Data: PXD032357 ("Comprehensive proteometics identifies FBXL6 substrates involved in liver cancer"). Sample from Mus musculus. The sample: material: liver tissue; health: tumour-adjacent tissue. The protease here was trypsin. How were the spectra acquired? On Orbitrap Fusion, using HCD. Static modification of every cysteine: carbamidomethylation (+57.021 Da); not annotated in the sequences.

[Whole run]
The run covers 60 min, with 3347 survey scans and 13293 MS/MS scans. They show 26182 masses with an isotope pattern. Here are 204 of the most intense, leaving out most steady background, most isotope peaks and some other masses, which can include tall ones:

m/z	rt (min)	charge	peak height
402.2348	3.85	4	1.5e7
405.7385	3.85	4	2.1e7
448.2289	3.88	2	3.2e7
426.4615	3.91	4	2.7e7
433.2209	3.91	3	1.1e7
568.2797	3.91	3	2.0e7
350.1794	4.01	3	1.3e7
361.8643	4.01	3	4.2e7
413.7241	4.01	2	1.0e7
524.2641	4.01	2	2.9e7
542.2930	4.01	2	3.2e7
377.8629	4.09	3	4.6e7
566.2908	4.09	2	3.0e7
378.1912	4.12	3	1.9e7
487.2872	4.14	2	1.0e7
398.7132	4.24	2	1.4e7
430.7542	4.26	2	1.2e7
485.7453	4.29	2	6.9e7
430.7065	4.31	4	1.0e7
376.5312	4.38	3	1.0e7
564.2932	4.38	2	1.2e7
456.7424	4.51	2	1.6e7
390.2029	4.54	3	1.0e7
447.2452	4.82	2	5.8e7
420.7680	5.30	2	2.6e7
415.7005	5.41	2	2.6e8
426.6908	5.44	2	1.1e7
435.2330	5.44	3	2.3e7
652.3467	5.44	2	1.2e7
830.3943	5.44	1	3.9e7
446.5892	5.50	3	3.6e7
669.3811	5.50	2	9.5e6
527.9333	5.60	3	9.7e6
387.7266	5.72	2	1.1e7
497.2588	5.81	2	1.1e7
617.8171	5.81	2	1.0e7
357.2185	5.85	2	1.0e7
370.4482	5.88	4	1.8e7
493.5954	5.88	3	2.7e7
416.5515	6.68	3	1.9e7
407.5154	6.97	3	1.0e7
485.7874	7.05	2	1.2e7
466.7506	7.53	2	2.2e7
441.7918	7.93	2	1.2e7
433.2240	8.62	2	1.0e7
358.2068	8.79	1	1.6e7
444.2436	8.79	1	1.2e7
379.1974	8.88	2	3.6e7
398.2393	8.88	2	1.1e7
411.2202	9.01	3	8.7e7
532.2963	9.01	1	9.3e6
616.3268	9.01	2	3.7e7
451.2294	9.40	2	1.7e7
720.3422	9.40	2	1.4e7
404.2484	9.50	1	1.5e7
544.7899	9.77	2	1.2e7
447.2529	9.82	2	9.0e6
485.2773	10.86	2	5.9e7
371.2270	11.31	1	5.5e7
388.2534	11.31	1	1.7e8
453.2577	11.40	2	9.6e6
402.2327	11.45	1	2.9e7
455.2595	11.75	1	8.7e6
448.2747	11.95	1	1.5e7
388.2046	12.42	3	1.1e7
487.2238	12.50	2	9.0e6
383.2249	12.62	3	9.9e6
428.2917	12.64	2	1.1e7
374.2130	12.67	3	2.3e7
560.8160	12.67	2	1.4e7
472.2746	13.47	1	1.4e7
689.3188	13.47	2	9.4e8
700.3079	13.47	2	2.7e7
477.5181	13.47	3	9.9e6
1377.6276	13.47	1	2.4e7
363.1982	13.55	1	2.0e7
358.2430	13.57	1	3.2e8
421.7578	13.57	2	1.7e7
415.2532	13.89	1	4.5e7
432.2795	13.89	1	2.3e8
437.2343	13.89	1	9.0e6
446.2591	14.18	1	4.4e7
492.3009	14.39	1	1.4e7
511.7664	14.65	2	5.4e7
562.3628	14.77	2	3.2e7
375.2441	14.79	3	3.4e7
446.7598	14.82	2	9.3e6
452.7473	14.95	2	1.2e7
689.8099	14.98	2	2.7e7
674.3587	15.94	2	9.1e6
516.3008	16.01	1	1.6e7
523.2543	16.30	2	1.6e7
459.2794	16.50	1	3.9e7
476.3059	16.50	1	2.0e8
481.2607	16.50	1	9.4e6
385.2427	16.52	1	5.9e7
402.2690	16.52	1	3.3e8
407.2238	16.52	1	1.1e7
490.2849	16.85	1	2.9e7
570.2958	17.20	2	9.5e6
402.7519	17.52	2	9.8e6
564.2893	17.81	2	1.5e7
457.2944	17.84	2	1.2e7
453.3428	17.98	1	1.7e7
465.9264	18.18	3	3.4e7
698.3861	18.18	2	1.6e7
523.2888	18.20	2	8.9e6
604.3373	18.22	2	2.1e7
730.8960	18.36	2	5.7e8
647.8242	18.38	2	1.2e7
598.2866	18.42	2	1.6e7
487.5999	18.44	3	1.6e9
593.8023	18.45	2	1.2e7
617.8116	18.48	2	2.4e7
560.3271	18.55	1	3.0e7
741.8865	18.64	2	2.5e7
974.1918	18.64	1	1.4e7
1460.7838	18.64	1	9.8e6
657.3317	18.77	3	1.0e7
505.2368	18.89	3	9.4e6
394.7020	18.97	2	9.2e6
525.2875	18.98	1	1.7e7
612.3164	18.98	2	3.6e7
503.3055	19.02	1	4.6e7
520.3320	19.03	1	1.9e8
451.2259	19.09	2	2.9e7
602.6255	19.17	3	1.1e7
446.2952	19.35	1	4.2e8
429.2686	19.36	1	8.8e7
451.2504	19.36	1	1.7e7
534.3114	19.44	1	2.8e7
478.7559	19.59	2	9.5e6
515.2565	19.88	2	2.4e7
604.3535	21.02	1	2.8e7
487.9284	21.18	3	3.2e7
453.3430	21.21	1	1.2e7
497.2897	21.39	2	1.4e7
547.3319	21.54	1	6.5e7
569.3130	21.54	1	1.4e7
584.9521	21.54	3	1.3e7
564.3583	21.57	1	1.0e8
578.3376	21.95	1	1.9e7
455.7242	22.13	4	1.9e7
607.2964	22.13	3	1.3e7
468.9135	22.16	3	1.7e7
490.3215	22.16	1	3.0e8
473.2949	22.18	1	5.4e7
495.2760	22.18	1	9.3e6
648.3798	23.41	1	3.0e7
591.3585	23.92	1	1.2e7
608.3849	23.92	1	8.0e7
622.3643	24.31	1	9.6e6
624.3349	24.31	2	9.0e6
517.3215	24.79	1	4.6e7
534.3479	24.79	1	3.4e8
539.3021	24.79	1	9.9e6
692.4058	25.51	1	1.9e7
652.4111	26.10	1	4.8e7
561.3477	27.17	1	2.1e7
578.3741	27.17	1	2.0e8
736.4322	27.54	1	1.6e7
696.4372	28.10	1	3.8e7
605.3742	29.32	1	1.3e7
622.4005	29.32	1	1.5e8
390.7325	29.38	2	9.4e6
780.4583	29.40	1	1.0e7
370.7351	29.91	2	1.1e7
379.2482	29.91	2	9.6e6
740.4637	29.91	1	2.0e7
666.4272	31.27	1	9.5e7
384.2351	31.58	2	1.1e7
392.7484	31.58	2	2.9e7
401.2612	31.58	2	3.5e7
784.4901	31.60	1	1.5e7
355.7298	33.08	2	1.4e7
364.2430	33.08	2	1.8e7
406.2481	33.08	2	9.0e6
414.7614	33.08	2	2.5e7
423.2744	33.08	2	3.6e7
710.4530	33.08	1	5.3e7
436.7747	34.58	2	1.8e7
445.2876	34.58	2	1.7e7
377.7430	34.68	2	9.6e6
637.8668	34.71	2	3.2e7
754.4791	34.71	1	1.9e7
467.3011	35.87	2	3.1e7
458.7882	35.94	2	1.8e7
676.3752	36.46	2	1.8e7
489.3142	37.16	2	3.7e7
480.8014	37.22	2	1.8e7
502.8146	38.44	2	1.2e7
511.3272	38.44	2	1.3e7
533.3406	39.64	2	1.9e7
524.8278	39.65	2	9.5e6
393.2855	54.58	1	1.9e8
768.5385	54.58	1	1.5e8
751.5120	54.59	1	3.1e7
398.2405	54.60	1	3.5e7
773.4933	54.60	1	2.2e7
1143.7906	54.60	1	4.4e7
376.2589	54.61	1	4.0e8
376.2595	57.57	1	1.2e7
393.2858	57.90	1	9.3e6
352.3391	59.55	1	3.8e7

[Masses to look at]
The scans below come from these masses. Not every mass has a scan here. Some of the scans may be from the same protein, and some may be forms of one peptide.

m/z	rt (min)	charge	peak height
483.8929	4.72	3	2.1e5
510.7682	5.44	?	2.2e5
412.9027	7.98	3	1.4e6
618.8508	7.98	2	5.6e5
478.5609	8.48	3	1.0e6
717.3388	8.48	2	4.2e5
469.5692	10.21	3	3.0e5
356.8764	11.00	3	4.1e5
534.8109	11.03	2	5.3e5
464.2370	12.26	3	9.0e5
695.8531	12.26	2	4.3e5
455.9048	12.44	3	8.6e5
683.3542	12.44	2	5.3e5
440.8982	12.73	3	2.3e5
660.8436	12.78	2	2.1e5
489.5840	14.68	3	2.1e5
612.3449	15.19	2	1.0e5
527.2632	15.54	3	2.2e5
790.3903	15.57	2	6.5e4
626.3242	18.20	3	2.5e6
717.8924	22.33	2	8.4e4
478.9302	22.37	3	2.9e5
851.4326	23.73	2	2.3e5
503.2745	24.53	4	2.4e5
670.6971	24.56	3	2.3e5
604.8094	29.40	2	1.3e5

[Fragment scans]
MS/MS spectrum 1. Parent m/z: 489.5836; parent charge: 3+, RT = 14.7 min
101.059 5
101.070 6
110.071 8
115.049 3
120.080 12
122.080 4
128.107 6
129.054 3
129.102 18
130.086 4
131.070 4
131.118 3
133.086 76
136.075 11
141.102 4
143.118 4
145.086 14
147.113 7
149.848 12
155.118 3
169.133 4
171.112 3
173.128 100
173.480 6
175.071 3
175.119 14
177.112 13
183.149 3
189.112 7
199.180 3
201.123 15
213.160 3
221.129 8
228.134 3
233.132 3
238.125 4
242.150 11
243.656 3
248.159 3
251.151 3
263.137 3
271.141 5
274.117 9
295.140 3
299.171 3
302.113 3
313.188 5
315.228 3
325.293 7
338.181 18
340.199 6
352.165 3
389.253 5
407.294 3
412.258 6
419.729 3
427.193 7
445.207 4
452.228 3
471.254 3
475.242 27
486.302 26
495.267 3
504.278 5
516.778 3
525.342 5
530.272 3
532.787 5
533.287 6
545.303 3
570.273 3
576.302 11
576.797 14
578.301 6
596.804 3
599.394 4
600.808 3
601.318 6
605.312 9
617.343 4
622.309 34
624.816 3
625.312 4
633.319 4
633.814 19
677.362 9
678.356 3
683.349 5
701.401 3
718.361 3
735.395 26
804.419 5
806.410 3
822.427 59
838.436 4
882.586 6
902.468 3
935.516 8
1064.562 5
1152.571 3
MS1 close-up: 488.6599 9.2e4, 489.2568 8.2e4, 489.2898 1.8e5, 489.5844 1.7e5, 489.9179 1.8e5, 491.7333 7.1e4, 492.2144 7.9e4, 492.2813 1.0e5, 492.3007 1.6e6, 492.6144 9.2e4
What each peak is: 110.071 [imm(H)] | 120.080 [imm(F)] | 136.075 [imm(Y)] | 173.128 [a2] | 175.119 [y1] | 201.123 [b2] | 238.125 [y3^2] | 338.181 [y2] | 427.193 [internal DSK(gg)-H2O] | 445.207 [internal DSK(gg)] | 475.242 [y3] | 532.787 [y7^2] | 533.287 [y7^2 isotope] | 576.302 [y8^2] | 622.309 [y4] | 624.816 [y9-H2O^2] | 625.312 [y9-H2O^2 isotope] | 633.814 [y9^2] | 683.349 [y10^2] | 718.361 [y5-NH3] | 735.395 [y5] | 804.419 [y6-H2O] | 822.427 [y6] | 1064.562 [y7]
Sequences that fit: {"TVDSK(gg)SLFHYR": "99%"}

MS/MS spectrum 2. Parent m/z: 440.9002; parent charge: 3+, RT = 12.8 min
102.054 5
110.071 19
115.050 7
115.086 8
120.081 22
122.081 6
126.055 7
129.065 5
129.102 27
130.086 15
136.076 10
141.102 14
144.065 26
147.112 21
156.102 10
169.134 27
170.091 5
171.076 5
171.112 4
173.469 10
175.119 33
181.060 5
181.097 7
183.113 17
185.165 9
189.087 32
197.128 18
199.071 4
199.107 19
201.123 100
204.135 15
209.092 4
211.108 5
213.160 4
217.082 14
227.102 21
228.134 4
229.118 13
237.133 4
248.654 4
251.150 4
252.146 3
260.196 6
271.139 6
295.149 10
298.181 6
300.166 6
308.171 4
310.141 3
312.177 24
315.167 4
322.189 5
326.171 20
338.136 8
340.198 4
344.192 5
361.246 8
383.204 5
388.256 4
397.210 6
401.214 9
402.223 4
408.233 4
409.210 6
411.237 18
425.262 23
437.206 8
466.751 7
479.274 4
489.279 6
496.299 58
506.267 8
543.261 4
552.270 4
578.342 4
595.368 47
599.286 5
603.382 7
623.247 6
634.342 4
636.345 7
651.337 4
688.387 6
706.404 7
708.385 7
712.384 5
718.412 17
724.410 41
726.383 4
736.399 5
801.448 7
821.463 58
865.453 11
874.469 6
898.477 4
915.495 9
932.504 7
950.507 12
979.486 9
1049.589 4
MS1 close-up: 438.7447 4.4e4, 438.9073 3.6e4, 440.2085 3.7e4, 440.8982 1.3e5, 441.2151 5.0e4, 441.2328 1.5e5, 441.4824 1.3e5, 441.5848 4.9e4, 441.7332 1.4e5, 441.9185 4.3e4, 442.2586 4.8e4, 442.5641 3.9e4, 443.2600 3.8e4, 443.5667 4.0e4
What each peak is: 129.102 [y1-H2O] | 130.086 [y1-NH3] | 147.112 [y1] | 201.123 [a2] | 211.108 [b2-H2O] | 229.118 [b2] | 260.196 [y2] | 361.246 [y3] | 603.382 [y4] | 718.412 [y5] | 801.448 [y6-CH4SO] | 865.453 [y6] | 915.495 [y7-CH4SO] | 979.486 [y7]
Sequences that fit: {"DILNM(ox)DK(gg)TLK": "99%"}

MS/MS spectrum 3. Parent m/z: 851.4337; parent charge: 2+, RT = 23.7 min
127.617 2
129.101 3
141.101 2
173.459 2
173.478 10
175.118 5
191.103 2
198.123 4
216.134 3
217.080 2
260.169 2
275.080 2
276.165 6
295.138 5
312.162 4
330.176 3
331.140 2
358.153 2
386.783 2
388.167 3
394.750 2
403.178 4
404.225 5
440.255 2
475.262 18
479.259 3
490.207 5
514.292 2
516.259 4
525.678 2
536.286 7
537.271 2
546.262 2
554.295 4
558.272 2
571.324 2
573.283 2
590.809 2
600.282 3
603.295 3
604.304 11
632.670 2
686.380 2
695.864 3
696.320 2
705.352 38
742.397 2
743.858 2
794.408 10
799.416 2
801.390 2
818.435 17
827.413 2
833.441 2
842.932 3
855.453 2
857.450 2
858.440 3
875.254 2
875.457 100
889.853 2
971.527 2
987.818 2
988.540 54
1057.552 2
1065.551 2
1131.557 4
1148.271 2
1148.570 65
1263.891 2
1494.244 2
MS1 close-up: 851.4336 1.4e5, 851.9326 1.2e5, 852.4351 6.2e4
What each peak is: 175.118 [y1] | 276.165 [y2] | 330.176 [internal SK(gg)] | 331.140 [internal CLG] | 403.178 [internal K(gg)C] | 404.225 [y3] | 475.262 [y4] | 490.207 [internal SK(gg)C] | 516.259 [internal K(gg)CL] | 536.286 [b4-H2O] | 537.271 [b4-NH3] | 554.295 [b4] | 573.283 [internal K(gg)CLG] | 603.295 [internal ISK(gg)C] | 604.304 [y5] | 695.864 [y11^2] | 705.352 [y6] | 799.416 [a6] | 818.435 [y7] | 827.413 [b6] | 857.450 [y8-H2O] | 875.457 [y8] | 988.540 [y9] | 1148.570 [y10]
Sequences that fit: {"(pyro)-QISK(gg)CLGLTEAQTR": "99%"}

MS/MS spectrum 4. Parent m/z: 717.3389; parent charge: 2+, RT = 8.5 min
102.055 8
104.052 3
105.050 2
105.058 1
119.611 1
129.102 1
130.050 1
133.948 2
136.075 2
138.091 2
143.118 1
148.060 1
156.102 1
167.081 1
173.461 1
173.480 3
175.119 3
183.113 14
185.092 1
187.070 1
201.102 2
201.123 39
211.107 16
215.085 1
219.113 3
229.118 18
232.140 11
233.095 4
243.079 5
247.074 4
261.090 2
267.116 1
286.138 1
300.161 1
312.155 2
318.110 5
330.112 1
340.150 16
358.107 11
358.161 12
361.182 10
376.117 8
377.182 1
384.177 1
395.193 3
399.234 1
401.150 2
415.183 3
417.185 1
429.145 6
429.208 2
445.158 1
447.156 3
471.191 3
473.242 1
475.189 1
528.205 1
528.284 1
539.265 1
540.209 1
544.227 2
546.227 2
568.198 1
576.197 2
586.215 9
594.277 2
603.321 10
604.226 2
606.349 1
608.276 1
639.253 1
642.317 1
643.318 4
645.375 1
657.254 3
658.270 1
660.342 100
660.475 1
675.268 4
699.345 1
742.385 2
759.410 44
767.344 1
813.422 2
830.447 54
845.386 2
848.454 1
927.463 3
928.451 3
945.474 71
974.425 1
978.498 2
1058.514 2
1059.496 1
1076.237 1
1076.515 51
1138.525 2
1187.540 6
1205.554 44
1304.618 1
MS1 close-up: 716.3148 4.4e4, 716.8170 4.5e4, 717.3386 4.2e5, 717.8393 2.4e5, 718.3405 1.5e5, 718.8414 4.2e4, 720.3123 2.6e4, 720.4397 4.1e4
What each peak is: 102.055 [a1] | 104.052 [imm(M)] | 175.119 [y1] | 187.070 [internal DA] | 201.123 [a2] | 211.107 [b2-H2O] | 229.118 [b2] | 232.140 [y2] | 233.095 [internal EM-CO] | 243.079 [internal EM-H2O] | 247.074 [internal MD] | 261.090 [internal EM] | 286.138 [internal DAV] | 318.110 [internal MDA] | 340.150 [b3-H2O] | 358.107 [internal EMD-H2O] | 358.161 [b3] | 361.182 [y3] | 376.117 [internal EMD] | 399.234 [internal VGK(gg)] | 429.208 [internal GK(gg)E] | 447.156 [internal EMDA] | 471.191 [b4-H2O] | 473.242 [y8^2] | 475.189 [internal VEMD] | 586.215 [b5-H2O] | 594.277 [y10-H2O^2] | 603.321 [y4] | 604.226 [b5] | 643.318 [y5-NH3] | 657.254 [b6-H2O] | 660.342 [y5] | 675.268 [b6] | 742.385 [y6-NH3] | 759.410 [y6] | 813.422 [y7-NH3] | 830.447 [y7] | 927.463 [y8-H2O] | 928.451 [y8-NH3] | 945.474 [y8] | 1059.496 [y9-NH3] | 1076.515 [y9] | 1187.540 [y10-H2O] | 1205.554 [y10] | 1304.618 [y11]
Sequences that fit: {"EVEMDAVGK(gg)EGR": "99%"}

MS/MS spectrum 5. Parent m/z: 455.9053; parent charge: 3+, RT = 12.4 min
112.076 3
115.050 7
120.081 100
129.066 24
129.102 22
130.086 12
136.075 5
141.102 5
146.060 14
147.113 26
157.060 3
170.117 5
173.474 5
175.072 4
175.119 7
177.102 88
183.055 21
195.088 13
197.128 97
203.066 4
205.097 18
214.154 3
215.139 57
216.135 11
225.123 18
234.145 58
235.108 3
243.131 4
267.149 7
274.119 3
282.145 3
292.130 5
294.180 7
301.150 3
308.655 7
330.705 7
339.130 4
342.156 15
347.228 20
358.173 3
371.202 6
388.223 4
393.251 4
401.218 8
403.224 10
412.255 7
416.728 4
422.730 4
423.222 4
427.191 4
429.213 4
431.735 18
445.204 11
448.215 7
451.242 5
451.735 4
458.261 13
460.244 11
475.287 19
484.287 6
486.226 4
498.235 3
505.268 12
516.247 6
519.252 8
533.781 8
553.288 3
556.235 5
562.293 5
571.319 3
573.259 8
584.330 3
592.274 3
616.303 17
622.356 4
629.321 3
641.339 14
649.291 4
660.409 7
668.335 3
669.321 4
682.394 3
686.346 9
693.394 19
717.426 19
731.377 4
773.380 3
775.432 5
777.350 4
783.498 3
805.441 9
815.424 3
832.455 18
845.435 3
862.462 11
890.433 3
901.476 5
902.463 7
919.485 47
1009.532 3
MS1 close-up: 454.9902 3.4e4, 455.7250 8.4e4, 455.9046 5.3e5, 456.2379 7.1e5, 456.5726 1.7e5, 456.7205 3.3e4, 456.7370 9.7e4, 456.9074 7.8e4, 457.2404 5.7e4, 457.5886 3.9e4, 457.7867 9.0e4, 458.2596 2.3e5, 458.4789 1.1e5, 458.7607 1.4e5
What each peak is: 120.081 [imm(F)] | 129.102 [y1-H2O] | 130.086 [y1-NH3] | 147.113 [y1] | 175.072 [internal SD-CO] | 177.102 [internal GF-CO] | 203.066 [internal SD] | 205.097 [internal GF] | 215.139 [a2] | 216.135 [y2-H2O] | 225.123 [b2-H2O] | 234.145 [y2] | 235.108 [internal FS] | 243.131 [b2] | 274.119 [internal GFS-H2O] | 282.145 [b3-H2O] | 292.130 [internal GFS] | 347.228 [y3] | 358.173 [internal DK(gg)] | 371.202 [internal K(gg)Q] | 416.728 [y6^2] | 427.191 [internal SDK(gg)-H2O] | 429.213 [b4-H2O] | 445.204 [internal SDK(gg)] | 451.242 [y7-H2O^2] | 451.735 [y7-NH3^2] | 458.261 [y4-NH3] | 460.244 [y7^2] | 475.287 [y4] | 484.287 [internal K(gg)QI] | 516.247 [b5-H2O] | 533.781 [y8^2] | 553.288 [y9-H2O^2] | 562.293 [y9^2] | 571.319 [internal K(gg)QIS] | 573.259 [internal SDK(gg)Q] | 592.274 [internal FSDK(gg)] | 649.291 [b6] | 717.426 [y5] | 815.424 [y6-NH3] | 832.455 [y6] | 901.476 [y7-H2O] | 902.463 [y7-NH3] | 919.485 [y7]
Sequences that fit: {"EIGFSDK(gg)QISK": "99%"}

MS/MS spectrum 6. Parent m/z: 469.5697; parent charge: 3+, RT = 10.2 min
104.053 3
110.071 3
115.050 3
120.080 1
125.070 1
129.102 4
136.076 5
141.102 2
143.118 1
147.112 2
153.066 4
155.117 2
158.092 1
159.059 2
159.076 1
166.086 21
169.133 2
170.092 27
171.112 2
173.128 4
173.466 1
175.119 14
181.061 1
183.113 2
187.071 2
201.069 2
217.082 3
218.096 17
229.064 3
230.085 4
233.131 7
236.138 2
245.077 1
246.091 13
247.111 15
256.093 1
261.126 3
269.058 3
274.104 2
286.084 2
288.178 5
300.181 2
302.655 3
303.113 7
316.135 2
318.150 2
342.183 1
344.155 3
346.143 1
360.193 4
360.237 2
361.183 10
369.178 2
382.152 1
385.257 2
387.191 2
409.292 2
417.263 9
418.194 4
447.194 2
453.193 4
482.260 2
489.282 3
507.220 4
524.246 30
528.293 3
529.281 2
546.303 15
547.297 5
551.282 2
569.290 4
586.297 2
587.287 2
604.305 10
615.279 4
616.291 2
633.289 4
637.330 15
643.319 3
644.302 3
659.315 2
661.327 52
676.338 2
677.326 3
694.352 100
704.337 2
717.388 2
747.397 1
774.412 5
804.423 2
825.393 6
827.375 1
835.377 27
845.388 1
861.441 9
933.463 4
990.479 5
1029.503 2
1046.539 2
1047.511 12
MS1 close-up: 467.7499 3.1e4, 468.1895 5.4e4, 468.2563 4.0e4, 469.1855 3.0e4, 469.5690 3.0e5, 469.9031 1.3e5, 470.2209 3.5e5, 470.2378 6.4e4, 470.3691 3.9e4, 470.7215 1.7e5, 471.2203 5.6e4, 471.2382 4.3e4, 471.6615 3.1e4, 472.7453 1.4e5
What each peak is: 104.053 [imm(M)] | 158.092 [y1-NH3] | 175.119 [y1] | 183.113 [b2-CH4SO] | 247.111 [b2] | 256.093 [internal GES-H2O] | 274.104 [internal GES] | 318.150 [internal M(ox)IG] | 342.183 [b3-H2O] | 360.193 [b3] | 417.263 [y2] | 447.194 [internal M(ox)IGE] | 482.260 [b5-CH4SO] | 528.293 [y3-H2O] | 529.281 [y3-NH3] | 546.303 [y3] | 569.290 [b6-CH4SO] | 615.279 [b6-H2O] | 633.289 [b6] | 643.319 [y4-H2O] | 644.302 [y4-NH3] | 661.327 [y4] | 774.412 [y5] | 861.441 [y6] | 990.479 [y7] | 1029.503 [y8-H2O] | 1047.511 [y8]
Sequences that fit: {"VM(ox)IGESIDEK(gg)R": "99%"}
Probably co-isolated: NMGLYGER (2+), giving 246.091 [b2] | 303.113 [b3] | 361.183 [y3] | 524.246 [y4] | 637.330 [y5] | 694.352 [y6] | 825.393 [y7]

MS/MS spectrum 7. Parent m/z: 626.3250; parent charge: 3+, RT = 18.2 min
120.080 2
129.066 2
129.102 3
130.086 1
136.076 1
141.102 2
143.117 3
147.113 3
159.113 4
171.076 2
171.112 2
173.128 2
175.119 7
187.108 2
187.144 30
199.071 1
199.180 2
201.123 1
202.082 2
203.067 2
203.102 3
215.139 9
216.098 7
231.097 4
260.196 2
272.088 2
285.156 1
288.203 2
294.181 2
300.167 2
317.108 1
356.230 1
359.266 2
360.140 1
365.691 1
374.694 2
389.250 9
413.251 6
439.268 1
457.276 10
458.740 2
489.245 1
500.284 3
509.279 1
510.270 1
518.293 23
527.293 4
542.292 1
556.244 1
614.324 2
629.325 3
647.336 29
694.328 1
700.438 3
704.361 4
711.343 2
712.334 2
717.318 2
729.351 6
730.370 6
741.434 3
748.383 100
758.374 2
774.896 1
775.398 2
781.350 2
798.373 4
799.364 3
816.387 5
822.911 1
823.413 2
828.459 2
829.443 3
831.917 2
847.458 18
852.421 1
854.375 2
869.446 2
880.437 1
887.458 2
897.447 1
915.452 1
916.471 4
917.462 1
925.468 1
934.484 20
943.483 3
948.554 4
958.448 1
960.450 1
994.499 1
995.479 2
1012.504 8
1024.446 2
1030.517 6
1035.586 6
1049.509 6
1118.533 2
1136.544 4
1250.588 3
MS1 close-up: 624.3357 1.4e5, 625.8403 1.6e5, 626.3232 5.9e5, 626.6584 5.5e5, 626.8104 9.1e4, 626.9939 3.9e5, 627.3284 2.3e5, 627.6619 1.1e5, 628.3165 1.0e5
What each peak is: 143.117 [internal GL-CO] | 159.113 [internal SV-CO] | 171.112 [internal GL] | 173.128 [internal VT-CO] | 175.119 [y1] | 187.108 [internal SV] | 187.144 [a2] | 201.123 [internal VT] | 202.082 [internal NS] | 203.067 [internal SD] | 203.102 [internal TE-CO] | 215.139 [b2] | 231.097 [internal TE] | 285.156 [internal GLN] | 288.203 [y2] | 300.167 [internal K(gg)G] | 317.108 [internal NSD] | 356.230 [internal LK(gg)] | 360.140 [internal TEE] | 365.691 [y6-H2O^2] | 374.694 [y6^2] | 389.250 [y3] | 413.251 [internal LK(gg)G] | 439.268 [b3-H2O] | 457.276 [b3] | 458.740 [y8-H2O^2] | 500.284 [y4-H2O] | 518.293 [y4] | 527.293 [internal K(gg)GLN] | 629.325 [y5-H2O] | 647.336 [y5] | 730.370 [y6-H2O] | 748.383 [y6] | 822.911 [y14-H2O^2] | 823.413 [y14-NH3^2] | 828.459 [b7] | 829.443 [y7-H2O] | 831.917 [y14^2] | 847.458 [y7] | 916.471 [y8-H2O] | 917.462 [y8-NH3] | 925.468 [b8-H2O] | 934.484 [y8] | 943.483 [b8] | 1012.504 [b9-H2O] | 1030.517 [b9] | 1049.509 [y9] | 1118.533 [y10-H2O] | 1136.544 [y10] | 1250.588 [y11]
Sequences that fit: {"TLK(gg)GLNSDSVTEETLR": "99%"}

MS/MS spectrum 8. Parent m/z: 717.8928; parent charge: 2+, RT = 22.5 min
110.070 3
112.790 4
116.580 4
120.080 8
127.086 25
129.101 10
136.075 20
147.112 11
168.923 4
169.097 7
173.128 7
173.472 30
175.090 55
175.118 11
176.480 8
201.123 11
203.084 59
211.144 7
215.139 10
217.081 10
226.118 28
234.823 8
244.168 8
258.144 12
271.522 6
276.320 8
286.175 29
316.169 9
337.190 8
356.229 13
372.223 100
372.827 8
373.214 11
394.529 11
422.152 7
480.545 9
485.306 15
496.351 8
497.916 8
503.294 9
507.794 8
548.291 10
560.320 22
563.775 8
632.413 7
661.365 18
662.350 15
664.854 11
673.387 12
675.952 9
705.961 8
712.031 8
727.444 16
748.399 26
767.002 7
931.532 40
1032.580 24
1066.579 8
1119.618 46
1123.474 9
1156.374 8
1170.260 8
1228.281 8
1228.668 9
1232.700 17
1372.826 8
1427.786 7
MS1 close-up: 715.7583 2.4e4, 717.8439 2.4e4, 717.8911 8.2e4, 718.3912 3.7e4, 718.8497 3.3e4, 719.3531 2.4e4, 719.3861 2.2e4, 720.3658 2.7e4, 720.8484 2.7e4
What each peak is: 120.080 [imm(F)] | 129.101 [y1-H2O] | 147.112 [y1] | 173.128 [internal LS-CO] | 175.090 [a2] | 201.123 [internal LS] | 203.084 [b2] | 211.144 [internal IP] | 226.118 [internal PQ] | 258.144 [y2-NH3] | 316.169 [b3] | 356.229 [internal K(gg)I] | 372.223 [y3] | 485.306 [y4] | 503.294 [internal FK(gg)I] | 507.794 [y8-H2O^2] | 560.320 [internal GFK(gg)I] | 727.444 [y5] | 931.532 [y7] | 1032.580 [y8] | 1119.618 [y9] | 1232.700 [y10]
Sequences that fit: {"AMLSTGFK(gg)IPQK": "99%"}

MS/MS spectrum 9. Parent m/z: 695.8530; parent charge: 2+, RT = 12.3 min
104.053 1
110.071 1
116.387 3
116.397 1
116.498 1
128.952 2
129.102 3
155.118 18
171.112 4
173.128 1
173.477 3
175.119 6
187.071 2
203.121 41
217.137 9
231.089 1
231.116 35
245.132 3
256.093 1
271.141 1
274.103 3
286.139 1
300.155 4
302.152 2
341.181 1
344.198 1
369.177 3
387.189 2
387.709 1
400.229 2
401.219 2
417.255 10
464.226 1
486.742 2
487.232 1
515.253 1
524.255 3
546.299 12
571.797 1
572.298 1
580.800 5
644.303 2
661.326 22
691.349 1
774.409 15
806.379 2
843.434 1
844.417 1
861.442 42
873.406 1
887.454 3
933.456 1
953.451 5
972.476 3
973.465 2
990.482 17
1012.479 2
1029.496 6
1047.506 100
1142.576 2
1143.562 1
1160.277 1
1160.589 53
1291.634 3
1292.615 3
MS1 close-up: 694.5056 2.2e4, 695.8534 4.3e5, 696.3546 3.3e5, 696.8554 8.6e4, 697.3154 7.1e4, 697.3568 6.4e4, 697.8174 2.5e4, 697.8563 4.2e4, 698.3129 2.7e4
Against scan 6, the neutral mass is about 16.00 Da lighter. The peaks in common include scan 6's y1, y2, y3, y4, y5, y6, y7 and y8. Shifted by that mass: that scan's b2 to 231.116, b3 to 344.198.
What each peak is: 104.053 [imm(M)] | 171.112 [internal IG] | 175.119 [y1] | 187.071 [internal GE] | 203.121 [a2] | 217.137 [internal MI-CO] | 231.116 [b2] | 245.132 [internal MI] | 256.093 [internal GES-H2O] | 274.103 [internal GES] | 300.155 [internal IGE] | 302.152 [internal MIG] | 344.198 [b3] | 387.189 [internal IGES] | 387.709 [y5^2] | 400.229 [y2-NH3] | 401.219 [b4] | 417.255 [y2] | 486.742 [y7-H2O^2] | 487.232 [y7-NH3^2] | 515.253 [y8-H2O^2] | 524.255 [y8^2] | 546.299 [y3] | 571.797 [y9-H2O^2] | 572.298 [y9-H2O^2 isotope] | 580.800 [y9^2] | 644.303 [y4-NH3] | 661.326 [y4] | 774.409 [y5] | 843.434 [y6-H2O] | 844.417 [y6-NH3] | 861.442 [y6] | 972.476 [y7-H2O] | 973.465 [y7-NH3] | 990.482 [y7] | 1029.496 [y8-H2O] | 1047.506 [y8] | 1142.576 [y9-H2O] | 1143.562 [y9-NH3] | 1160.589 [y9] | 1291.634 [y10]
Sequences that fit: {"VMIGESIDEK(gg)R": "99%"}

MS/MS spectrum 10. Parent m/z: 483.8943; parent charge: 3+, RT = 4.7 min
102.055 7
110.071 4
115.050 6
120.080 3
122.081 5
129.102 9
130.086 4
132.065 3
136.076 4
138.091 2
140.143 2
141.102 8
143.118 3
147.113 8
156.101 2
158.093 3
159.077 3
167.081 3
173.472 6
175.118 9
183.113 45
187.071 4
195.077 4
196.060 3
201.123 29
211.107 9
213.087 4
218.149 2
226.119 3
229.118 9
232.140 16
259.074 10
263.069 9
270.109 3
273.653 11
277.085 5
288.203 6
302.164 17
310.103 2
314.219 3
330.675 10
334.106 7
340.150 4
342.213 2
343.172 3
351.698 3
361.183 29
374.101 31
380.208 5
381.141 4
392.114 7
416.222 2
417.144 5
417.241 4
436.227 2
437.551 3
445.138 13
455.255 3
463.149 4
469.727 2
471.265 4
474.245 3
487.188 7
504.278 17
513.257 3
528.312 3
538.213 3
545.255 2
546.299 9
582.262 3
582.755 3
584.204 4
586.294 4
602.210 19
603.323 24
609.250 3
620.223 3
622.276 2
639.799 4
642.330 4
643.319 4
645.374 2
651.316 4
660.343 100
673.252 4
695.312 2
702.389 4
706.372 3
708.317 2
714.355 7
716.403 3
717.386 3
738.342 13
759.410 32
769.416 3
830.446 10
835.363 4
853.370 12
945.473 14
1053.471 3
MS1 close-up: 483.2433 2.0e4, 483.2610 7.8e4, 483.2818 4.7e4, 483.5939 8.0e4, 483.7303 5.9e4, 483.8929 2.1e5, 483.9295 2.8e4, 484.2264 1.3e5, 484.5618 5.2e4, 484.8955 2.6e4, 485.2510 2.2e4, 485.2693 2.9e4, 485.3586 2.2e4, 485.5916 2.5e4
Relative to scan 4, this peptide measures about 16.00 Da heavier. Recurring here: that scan's y1, y2, y3, y4, y5, y6, y7 and y8. Shifted by that mass: that scan's b5 to 620.223.
What each peak is: 102.055 [a1] | 158.093 [y1-NH3] | 159.077 [internal DA-CO] | 175.118 [y1] | 187.071 [internal DA] | 201.123 [a2] | 211.107 [b2-H2O] | 229.118 [b2] | 232.140 [y2] | 259.074 [internal EM(ox)-H2O] | 263.069 [internal M(ox)D] | 277.085 [internal EM(ox)] | 302.164 [y4^2] | 330.675 [y5^2] | 334.106 [internal M(ox)DA] | 340.150 [b3-H2O] | 343.172 [y3-H2O] | 361.183 [y3] | 374.101 [internal EM(ox)D-H2O] | 380.208 [y6^2] | 392.114 [internal EM(ox)D] | 463.149 [internal EM(ox)DA] | 487.188 [b4-H2O] | 586.294 [y4-NH3] | 602.210 [b5-H2O] | 603.323 [y4] | 620.223 [b5] | 642.330 [y5-H2O] | 643.319 [y5-NH3] | 660.343 [y5] | 673.252 [b6-H2O] | 759.410 [y6] | 830.446 [y7] | 945.473 [y8]
Sequences that fit: {"EVEM(ox)DAVGK(gg)EGR": "99%"}

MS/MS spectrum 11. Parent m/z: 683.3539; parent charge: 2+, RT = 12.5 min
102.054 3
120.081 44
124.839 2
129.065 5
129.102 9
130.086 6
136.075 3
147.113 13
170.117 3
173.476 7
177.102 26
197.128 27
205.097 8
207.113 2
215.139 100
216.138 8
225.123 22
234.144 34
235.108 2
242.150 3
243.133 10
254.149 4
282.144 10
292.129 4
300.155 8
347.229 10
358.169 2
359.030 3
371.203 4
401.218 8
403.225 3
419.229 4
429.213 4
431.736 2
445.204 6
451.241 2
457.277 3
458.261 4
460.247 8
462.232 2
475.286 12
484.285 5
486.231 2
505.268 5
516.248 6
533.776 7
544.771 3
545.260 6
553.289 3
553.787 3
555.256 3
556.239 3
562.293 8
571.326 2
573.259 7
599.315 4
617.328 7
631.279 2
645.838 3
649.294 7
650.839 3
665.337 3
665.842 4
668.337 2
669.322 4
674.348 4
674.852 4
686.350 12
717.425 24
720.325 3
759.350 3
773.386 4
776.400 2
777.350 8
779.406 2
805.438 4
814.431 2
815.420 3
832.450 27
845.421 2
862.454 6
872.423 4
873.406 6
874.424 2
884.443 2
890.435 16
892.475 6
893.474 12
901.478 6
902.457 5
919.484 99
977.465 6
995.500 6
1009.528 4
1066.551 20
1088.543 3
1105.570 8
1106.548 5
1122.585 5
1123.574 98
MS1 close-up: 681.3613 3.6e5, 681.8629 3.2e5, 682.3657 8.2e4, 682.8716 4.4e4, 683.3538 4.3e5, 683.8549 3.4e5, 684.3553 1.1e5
The same neutral mass as scan 5, in a different charge state and at about the same time. The peaks in common include scan 5's y3, y4, y5, y6, y7, y7^2, y8^2 and y9^2.
What each peak is: 102.054 [a1] | 120.081 [imm(F)] | 129.102 [y1-H2O] | 130.086 [y1-NH3] | 147.113 [y1] | 177.102 [internal GF-CO] | 205.097 [internal GF] | 207.113 [internal FS-CO] | 215.139 [a2] | 225.123 [b2-H2O] | 234.144 [y2] | 235.108 [internal FS] | 242.150 [internal QI] | 243.133 [b2] | 282.144 [b3-H2O] | 292.129 [internal GFS] | 300.155 [b3] | 347.229 [y3] | 358.169 [internal DK(gg)] | 371.203 [internal K(gg)Q] | 429.213 [b4-H2O] | 445.204 [internal SDK(gg)] | 451.241 [y7-H2O^2] | 457.277 [y4-H2O] | 458.261 [y4-NH3] | 460.247 [y7^2] | 475.286 [y4] | 484.285 [internal K(gg)QI] | 486.231 [internal DK(gg)Q] | 516.248 [b5-H2O] | 533.776 [y8^2] | 553.289 [y9-H2O^2] | 553.787 [y9-H2O^2 isotope] | 562.293 [y9^2] | 573.259 [internal SDK(gg)Q] | 599.315 [internal DK(gg)QI] | 674.348 [p-H2O^2] | 674.852 [p-H2O^2 isotope] | 717.425 [y5] | 815.420 [y6-NH3] | 832.450 [y6] | 873.406 [b7-H2O] | 901.478 [y7-H2O] | 902.457 [y7-NH3] | 919.484 [y7] | 1066.551 [y8] | 1105.570 [y9-H2O] | 1106.548 [y9-NH3] | 1123.574 [y9]
Sequences that fit: {"EIGFSDK(gg)QISK": "99%"}

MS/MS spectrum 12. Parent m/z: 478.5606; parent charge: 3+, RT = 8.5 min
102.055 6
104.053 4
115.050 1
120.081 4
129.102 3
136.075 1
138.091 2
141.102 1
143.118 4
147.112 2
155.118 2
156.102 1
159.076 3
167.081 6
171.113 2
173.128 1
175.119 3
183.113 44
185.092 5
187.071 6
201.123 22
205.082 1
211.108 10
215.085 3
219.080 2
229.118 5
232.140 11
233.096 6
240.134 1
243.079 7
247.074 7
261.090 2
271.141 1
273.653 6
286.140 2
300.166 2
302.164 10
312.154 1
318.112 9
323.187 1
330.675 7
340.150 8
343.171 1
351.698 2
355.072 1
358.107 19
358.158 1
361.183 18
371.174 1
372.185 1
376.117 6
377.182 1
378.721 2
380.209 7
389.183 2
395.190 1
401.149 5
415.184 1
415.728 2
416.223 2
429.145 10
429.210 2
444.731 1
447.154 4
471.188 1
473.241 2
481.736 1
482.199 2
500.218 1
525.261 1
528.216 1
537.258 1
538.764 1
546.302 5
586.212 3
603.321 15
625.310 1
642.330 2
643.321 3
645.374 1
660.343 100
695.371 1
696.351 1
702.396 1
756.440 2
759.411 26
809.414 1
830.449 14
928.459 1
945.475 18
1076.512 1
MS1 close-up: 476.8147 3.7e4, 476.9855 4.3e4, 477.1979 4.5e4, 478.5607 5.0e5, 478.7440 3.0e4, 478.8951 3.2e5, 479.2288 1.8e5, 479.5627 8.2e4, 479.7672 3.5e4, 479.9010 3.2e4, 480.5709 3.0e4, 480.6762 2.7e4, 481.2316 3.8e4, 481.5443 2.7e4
The same neutral mass as scan 4, in a different charge state and at about the same time. The peaks in common include that scan's y3, y4, y5, y6, y7, y8, y8^2 and y9.
What each peak is: 102.055 [a1] | 104.053 [imm(M)] | 143.118 [internal AV-CO] | 159.076 [internal DA-CO] | 171.113 [internal AV] | 175.119 [y1] | 187.071 [internal DA] | 201.123 [a2] | 211.108 [b2-H2O] | 219.080 [internal MD-CO] | 229.118 [b2] | 232.140 [y2] | 233.096 [internal EM-CO] | 243.079 [internal EM-H2O] | 247.074 [internal MD] | 261.090 [internal EM] | 286.140 [internal DAV] | 300.166 [internal GK(gg)] | 302.164 [y4^2] | 318.112 [internal MDA] | 330.675 [y5^2] | 340.150 [b3-H2O] | 343.171 [y3-H2O] | 358.107 [internal EMD-H2O] | 358.158 [b3] | 361.183 [y3] | 372.185 [internal K(gg)E] | 376.117 [internal EMD] | 380.209 [y6^2] | 415.728 [y7^2] | 429.210 [internal GK(gg)E] | 447.154 [internal EMDA] | 471.188 [b4-H2O] | 473.241 [y8^2] | 538.764 [y9^2] | 586.212 [b5-H2O] | 603.321 [y4] | 642.330 [y5-H2O] | 643.321 [y5-NH3] | 660.343 [y5] | 759.411 [y6] | 830.449 [y7] | 945.475 [y8] | 1076.512 [y9]
Sequences that fit: {"EVEMDAVGK(gg)EGR": "99%"}

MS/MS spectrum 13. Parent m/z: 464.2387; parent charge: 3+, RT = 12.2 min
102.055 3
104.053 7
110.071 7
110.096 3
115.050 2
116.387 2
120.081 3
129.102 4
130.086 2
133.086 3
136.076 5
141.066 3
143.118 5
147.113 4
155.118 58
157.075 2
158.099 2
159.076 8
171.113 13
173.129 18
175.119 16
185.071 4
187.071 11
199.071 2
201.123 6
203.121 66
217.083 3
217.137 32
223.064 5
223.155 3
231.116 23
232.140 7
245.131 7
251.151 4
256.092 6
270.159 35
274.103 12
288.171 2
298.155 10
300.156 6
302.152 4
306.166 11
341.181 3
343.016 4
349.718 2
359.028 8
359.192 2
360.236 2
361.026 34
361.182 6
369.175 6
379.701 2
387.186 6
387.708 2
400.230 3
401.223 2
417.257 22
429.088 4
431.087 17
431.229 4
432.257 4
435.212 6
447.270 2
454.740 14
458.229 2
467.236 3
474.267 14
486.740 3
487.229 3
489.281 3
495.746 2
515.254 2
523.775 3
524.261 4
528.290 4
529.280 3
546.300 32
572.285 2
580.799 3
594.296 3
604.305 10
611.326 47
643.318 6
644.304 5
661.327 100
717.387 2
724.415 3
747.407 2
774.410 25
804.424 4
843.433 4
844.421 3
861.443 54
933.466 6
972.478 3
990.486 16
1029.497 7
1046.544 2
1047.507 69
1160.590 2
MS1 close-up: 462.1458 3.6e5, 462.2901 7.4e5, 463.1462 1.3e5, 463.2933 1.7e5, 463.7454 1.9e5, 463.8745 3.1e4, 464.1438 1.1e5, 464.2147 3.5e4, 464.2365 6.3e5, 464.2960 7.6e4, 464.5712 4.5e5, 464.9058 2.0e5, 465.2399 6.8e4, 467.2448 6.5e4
The same neutral mass as scan 9, in a different charge state and at about the same time. Shared peaks include that scan's y5, y5^2, y6, y7, y8, y8^2, y9 and y9^2.
What each peak is: 102.055 [imm(E)] | 104.053 [imm(M)] | 143.118 [internal IG-CO] | 159.076 [internal GE-CO] | 171.113 [internal IG] | 173.129 [internal SI-CO] | 175.119 [y1] | 187.071 [internal GE] | 199.071 [internal ES-H2O] | 201.123 [internal SI] | 203.121 [a2] | 217.083 [internal ES] | 217.137 [internal MI-CO] | 231.116 [b2] | 245.131 [internal MI] | 256.092 [internal GES-H2O] | 274.103 [internal GES] | 300.156 [internal IGE] | 302.152 [internal MIG] | 387.186 [internal IGES] | 387.708 [y5^2] | 400.230 [y2-NH3] | 401.223 [b4] | 417.257 [y2] | 431.229 [y6^2] | 486.740 [y7-H2O^2] | 487.229 [y7-NH3^2] | 495.746 [y7^2] | 515.254 [y8-H2O^2] | 524.261 [y8^2] | 528.290 [y3-H2O] | 546.300 [y3] | 572.285 [y9-NH3^2] | 580.799 [y9^2] | 643.318 [y4-H2O] | 644.304 [y4-NH3] | 661.327 [y4] | 774.410 [y5] | 843.433 [y6-H2O] | 844.421 [y6-NH3] | 861.443 [y6] | 972.478 [y7-H2O] | 990.486 [y7] | 1029.497 [y8-H2O] | 1047.507 [y8] | 1160.590 [y9]
Sequences that fit: {"VMIGESIDEK(gg)R": "99%"}

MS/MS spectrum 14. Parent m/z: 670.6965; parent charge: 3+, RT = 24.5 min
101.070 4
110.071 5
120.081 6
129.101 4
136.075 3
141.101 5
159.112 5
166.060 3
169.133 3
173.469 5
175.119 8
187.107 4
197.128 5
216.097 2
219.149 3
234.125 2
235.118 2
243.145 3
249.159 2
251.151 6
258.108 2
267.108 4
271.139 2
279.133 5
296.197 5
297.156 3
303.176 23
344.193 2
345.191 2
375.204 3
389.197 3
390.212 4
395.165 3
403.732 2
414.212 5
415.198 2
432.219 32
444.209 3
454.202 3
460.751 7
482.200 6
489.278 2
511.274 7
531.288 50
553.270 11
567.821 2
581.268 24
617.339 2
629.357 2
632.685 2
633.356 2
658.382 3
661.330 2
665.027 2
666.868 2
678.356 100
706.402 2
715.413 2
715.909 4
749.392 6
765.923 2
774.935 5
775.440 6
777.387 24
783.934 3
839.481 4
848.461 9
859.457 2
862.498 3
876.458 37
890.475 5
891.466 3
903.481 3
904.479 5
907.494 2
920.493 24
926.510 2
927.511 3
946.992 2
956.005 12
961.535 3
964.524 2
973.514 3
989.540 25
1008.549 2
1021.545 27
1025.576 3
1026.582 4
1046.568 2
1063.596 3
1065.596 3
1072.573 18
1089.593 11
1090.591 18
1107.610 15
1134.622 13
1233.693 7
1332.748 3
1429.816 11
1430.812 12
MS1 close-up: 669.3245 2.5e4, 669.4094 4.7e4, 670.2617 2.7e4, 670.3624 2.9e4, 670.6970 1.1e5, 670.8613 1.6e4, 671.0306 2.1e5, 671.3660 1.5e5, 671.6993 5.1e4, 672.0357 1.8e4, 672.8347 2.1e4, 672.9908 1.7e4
What each peak is: 101.070 [imm(Q)] | 110.071 [imm(H)] | 120.081 [imm(F)] | 159.112 [a2] | 169.133 [internal PV-CO] | 175.119 [y1] | 187.107 [b2] | 197.128 [internal PV] | 216.097 [internal SQ] | 235.118 [internal HP] | 258.108 [internal QE] | 267.108 [internal EH] | 296.197 [internal PVV] | 297.156 [b3-H2O] | 303.176 [y3] | 344.193 [internal TK(gg)] | 389.197 [b7^2] | 390.212 [internal K(gg)F] | 395.165 [internal QEH] | 414.212 [y4-H2O] | 432.219 [y4] | 444.209 [b4] | 460.751 [y7^2] | 482.200 [internal SQEH] | 489.278 [internal K(gg)FV] | 511.274 [y8^2] | 531.288 [y5] | 553.270 [a5] | 567.821 [y9^2] | 581.268 [b5] | 661.330 [y6-NH3] | 665.027 [p-NH3^3] | 666.868 [b11^2] | 678.356 [y6] | 706.402 [y12-H2O^2] | 715.413 [y12^2] | 715.909 [y12^2 isotope] | 749.392 [a7] | 774.935 [y13-H2O^2] | 775.440 [y13-H2O^2 isotope] | 777.387 [b7] | 783.934 [y13^2] | 848.461 [y14^2] | 876.458 [b8] | 920.493 [y7] | 946.992 [y16-H2O^2] | 956.005 [y16^2] | 989.540 [b9] | 1021.545 [y8] | 1072.573 [b10-H2O] | 1090.591 [b10] | 1134.622 [y9] | 1233.693 [y10] | 1429.816 [y12] | 1430.812 [y12 isotope]
Sequences that fit: {"VSQEHPVVLTK(gg)FVEGAR": "99%"}

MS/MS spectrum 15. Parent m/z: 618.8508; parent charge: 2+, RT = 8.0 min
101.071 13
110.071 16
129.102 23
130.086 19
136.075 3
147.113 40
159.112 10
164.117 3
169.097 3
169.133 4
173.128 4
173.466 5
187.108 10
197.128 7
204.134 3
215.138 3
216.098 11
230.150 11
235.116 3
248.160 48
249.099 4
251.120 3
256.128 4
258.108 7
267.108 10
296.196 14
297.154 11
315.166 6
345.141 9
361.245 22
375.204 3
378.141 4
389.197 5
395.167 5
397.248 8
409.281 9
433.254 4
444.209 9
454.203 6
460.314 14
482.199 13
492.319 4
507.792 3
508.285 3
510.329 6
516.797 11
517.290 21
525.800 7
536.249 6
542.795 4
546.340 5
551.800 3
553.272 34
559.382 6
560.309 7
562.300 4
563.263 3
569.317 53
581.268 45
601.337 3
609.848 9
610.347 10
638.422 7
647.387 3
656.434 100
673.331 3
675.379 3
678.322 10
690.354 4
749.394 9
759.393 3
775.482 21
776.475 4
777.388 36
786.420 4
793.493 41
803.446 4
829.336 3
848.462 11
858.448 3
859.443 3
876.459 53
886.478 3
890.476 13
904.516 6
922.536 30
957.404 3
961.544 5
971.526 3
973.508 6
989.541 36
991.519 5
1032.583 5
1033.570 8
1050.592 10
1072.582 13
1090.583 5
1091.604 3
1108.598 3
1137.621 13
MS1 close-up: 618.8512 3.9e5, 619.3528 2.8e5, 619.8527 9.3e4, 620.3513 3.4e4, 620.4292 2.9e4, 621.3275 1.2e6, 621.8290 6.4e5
Compared with scan 14, the neutral mass is about 773.38 Da lighter. Recurring here: scan 14's b2, b4, b5, b7, b7^2, b8, b9 and b10. Shifted by that mass: scan 14's y7 to 147.113 (y1 here), y8 to 248.160 (y2 here), y9 to 361.245 (y3 here), y10 to 460.314 (y4 here), y12 to 656.434 (y6 here).
What each peak is: 101.071 [imm(Q)] | 110.071 [imm(H)] | 129.102 [y1-H2O] | 130.086 [y1-NH3] | 147.113 [y1] | 159.112 [a2] | 169.097 [b2-H2O] | 169.133 [internal PV-CO] | 187.108 [b2] | 197.128 [internal PV] | 215.138 [internal LT] | 216.098 [internal SQ] | 230.150 [y2-H2O] | 248.160 [y2] | 249.099 [internal EH-H2O] | 258.108 [internal QE] | 267.108 [internal EH] | 296.196 [internal PVV] | 297.154 [b3-H2O] | 315.166 [b3] | 345.141 [internal SQE] | 361.245 [y3] | 389.197 [b7^2] | 395.167 [internal QEH] | 397.248 [y7^2] | 409.281 [internal PVVL] | 433.254 [internal HPVV] | 444.209 [b4] | 460.314 [y4] | 482.199 [internal SQEH] | 510.329 [internal PVVLT] | 516.797 [y9-H2O^2] | 517.290 [y9-NH3^2] | 525.800 [y9^2] | 553.272 [a5] | 559.382 [y5] | 560.309 [y10-H2O^2] | 563.263 [b5-H2O] | 569.317 [y10^2] | 581.268 [b5] | 609.848 [p-H2O^2] | 610.347 [p-H2O^2 isotope] | 638.422 [y6-H2O] | 656.434 [y6] | 678.322 [b6] | 749.394 [a7] | 775.482 [y7-H2O] | 777.388 [b7] | 793.493 [y7] | 848.462 [a8] | 858.448 [b8-H2O] | 876.459 [b8] | 904.516 [y8-H2O] | 922.536 [y8] | 961.544 [a9] | 971.526 [b9-H2O] | 989.541 [b9] | 1032.583 [y9-H2O] | 1033.570 [y9-NH3] | 1050.592 [y9] | 1072.582 [b10-H2O] | 1090.583 [b10] | 1137.621 [y10]
Sequences that fit: {"VSQEHPVVLTK": "99%"}

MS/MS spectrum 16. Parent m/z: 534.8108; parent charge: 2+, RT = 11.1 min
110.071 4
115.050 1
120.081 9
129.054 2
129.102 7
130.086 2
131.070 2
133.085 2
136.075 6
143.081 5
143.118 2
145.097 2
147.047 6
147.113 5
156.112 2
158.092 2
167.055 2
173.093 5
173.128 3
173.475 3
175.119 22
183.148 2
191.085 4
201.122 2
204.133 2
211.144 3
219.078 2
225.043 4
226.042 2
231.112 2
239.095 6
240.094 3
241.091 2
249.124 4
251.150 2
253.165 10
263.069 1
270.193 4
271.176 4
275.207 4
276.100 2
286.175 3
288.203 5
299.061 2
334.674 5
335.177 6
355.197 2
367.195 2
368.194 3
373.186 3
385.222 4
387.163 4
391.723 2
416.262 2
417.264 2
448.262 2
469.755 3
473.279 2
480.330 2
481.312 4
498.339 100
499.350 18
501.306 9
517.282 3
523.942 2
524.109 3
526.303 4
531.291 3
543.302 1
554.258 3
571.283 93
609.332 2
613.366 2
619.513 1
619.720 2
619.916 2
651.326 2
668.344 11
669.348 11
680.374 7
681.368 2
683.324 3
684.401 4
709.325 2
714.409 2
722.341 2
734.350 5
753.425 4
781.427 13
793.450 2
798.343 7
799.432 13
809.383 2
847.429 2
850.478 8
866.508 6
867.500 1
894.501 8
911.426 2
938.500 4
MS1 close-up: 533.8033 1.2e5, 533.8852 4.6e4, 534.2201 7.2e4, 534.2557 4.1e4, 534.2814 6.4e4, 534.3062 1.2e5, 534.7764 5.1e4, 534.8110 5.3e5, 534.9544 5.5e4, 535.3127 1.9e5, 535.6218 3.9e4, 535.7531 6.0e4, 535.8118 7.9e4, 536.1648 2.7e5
What each peak is: 158.092 [y1-NH3] | 175.119 [y1] | 183.148 [internal PI-CO] | 211.144 [internal PI] | 253.165 [b2-NH3] | 270.193 [b2] | 271.176 [y2-NH3] | 288.203 [y2] | 334.674 [b6^2] | 368.194 [b3-NH3] | 385.222 [b3] | 469.755 [y8-NH3^2] | 480.330 [y4-H2O] | 481.312 [y4-NH3] | 498.339 [y4] | 526.303 [p-NH3^2] | 554.258 [b5-NH3] | 571.283 [b5] | 613.366 [y5] | 668.344 [b6] | 684.401 [y6] | 753.425 [a7] | 781.427 [b7] | 799.432 [y7] | 866.508 [a8] | 894.501 [b8] | 938.500 [y8-NH3]
Sequences that fit: {"LRDADPILR": "99%"}

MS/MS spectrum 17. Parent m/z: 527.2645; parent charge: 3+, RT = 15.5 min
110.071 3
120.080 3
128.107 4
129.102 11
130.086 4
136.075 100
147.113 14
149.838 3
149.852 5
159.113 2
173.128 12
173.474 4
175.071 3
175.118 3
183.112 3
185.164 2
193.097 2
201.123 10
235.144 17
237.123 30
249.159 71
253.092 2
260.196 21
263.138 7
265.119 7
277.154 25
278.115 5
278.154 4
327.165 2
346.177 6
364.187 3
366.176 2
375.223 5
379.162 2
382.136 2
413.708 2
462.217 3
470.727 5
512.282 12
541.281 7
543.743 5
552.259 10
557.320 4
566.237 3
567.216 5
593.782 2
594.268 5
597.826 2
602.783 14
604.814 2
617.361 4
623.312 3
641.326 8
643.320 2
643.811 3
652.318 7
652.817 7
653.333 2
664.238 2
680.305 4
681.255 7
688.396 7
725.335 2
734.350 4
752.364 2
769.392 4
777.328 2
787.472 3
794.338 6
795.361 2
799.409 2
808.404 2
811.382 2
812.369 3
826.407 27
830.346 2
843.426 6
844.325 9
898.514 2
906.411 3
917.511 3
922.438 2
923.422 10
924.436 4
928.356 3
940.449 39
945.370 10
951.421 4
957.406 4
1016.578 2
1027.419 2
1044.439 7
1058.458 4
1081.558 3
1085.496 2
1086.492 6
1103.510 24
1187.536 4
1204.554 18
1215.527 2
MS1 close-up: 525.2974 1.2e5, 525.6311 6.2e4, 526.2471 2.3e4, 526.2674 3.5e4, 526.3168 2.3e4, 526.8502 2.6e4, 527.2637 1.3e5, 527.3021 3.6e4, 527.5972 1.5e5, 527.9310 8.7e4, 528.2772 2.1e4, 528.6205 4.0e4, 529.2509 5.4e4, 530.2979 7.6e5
What each peak is: 110.071 [imm(H)] | 129.102 [y1-H2O] | 130.086 [y1-NH3] | 136.075 [imm(Y)] | 147.113 [y1] | 173.128 [internal VT-CO] | 183.112 [internal VT-H2O] | 201.123 [internal VT] | 235.144 [internal YV-CO] | 237.123 [internal TY-CO] | 249.159 [a2] | 253.092 [internal HD] | 260.196 [y2] | 263.138 [internal YV] | 265.119 [internal TY] | 277.154 [b2] | 278.115 [internal YN] | 346.177 [internal YVT-H2O] | 364.187 [internal YVT] | 366.176 [internal HDI] | 375.223 [y3] | 379.162 [internal TYN] | 382.136 [internal EHD] | 413.708 [y7^2] | 462.217 [y8-NH3^2] | 470.727 [y8^2] | 512.282 [y4] | 543.743 [y9-NH3^2] | 552.259 [y9^2] | 593.782 [y10-H2O^2] | 602.783 [y10^2] | 623.312 [y5-H2O] | 641.326 [y5] | 643.320 [y11-H2O^2] | 643.811 [y11-NH3^2] | 652.318 [y11^2] | 652.817 [y11^2 isotope] | 725.335 [y12-NH3^2] | 752.364 [y6-NH3] | 769.392 [y6] | 808.404 [y7-H2O] | 826.407 [y7] | 922.438 [b8-NH3] | 923.422 [y8-NH3] | 940.449 [y8] | 1085.496 [y9-H2O] | 1086.492 [y9-NH3] | 1103.510 [y9] | 1187.536 [b10-H2O] | 1204.554 [y10]
Sequences that fit: {"LYVTYNGQEHDIK": "99%"}

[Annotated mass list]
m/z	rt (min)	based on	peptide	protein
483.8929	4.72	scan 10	EVEM(ox)DAVGK(gg)EGR	Cps1
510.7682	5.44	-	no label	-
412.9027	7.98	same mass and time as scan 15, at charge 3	VSQEHPVVLTK	Cps1
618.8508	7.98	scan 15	VSQEHPVVLTK	Cps1
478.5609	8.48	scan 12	EVEMDAVGK(gg)EGR	Cps1
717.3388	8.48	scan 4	EVEMDAVGK(gg)EGR	Cps1
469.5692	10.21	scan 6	VM(ox)IGESIDEK(gg)R	Cps1
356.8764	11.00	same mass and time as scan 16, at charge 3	LRDADPILR	Cps1
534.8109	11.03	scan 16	LRDADPILR	Cps1
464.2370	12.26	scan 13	VMIGESIDEK(gg)R	Cps1
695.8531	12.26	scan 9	VMIGESIDEK(gg)R	Cps1
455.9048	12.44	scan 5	EIGFSDK(gg)QISK	Cps1
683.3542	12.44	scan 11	EIGFSDK(gg)QISK	Cps1
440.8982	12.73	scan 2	DILNM(ox)DK(gg)TLK	Cps1
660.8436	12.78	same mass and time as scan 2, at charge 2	DILNM(ox)DK(gg)TLK	Cps1
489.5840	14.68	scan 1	TVDSK(gg)SLFHYR	Cps1
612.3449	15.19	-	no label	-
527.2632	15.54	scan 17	LYVTYNGQEHDIK	Cps1
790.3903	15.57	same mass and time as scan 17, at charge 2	LYVTYNGQEHDIK	Cps1
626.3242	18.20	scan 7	TLK(gg)GLNSDSVTEETLR	Cps1
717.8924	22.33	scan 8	AMLSTGFK(gg)IPQK	Cps1
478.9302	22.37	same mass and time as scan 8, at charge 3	AMLSTGFK(gg)IPQK	Cps1
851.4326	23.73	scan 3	(pyro)-QISK(gg)CLGLTEAQTR	Cps1
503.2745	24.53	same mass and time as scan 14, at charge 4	VSQEHPVVLTK(gg)FVEGAR	Cps1
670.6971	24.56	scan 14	VSQEHPVVLTK(gg)FVEGAR	Cps1
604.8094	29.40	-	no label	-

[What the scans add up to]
- Scans 1, 2, 3, 4, 5, 6, 7, 8, 9, 10, 11, 12, 13, 14, 15, 16 and 17: 12 peptides of Carbamoyl-phosphate synthase [ammonia], mitochondrial (Cps1, Q8C196). These scans cover residues 883-905, 909-929, 958-970, 1158-1186, 1282-1292, 1318-1326, 1349-1360 and 1482-1492 of its 1500 residues.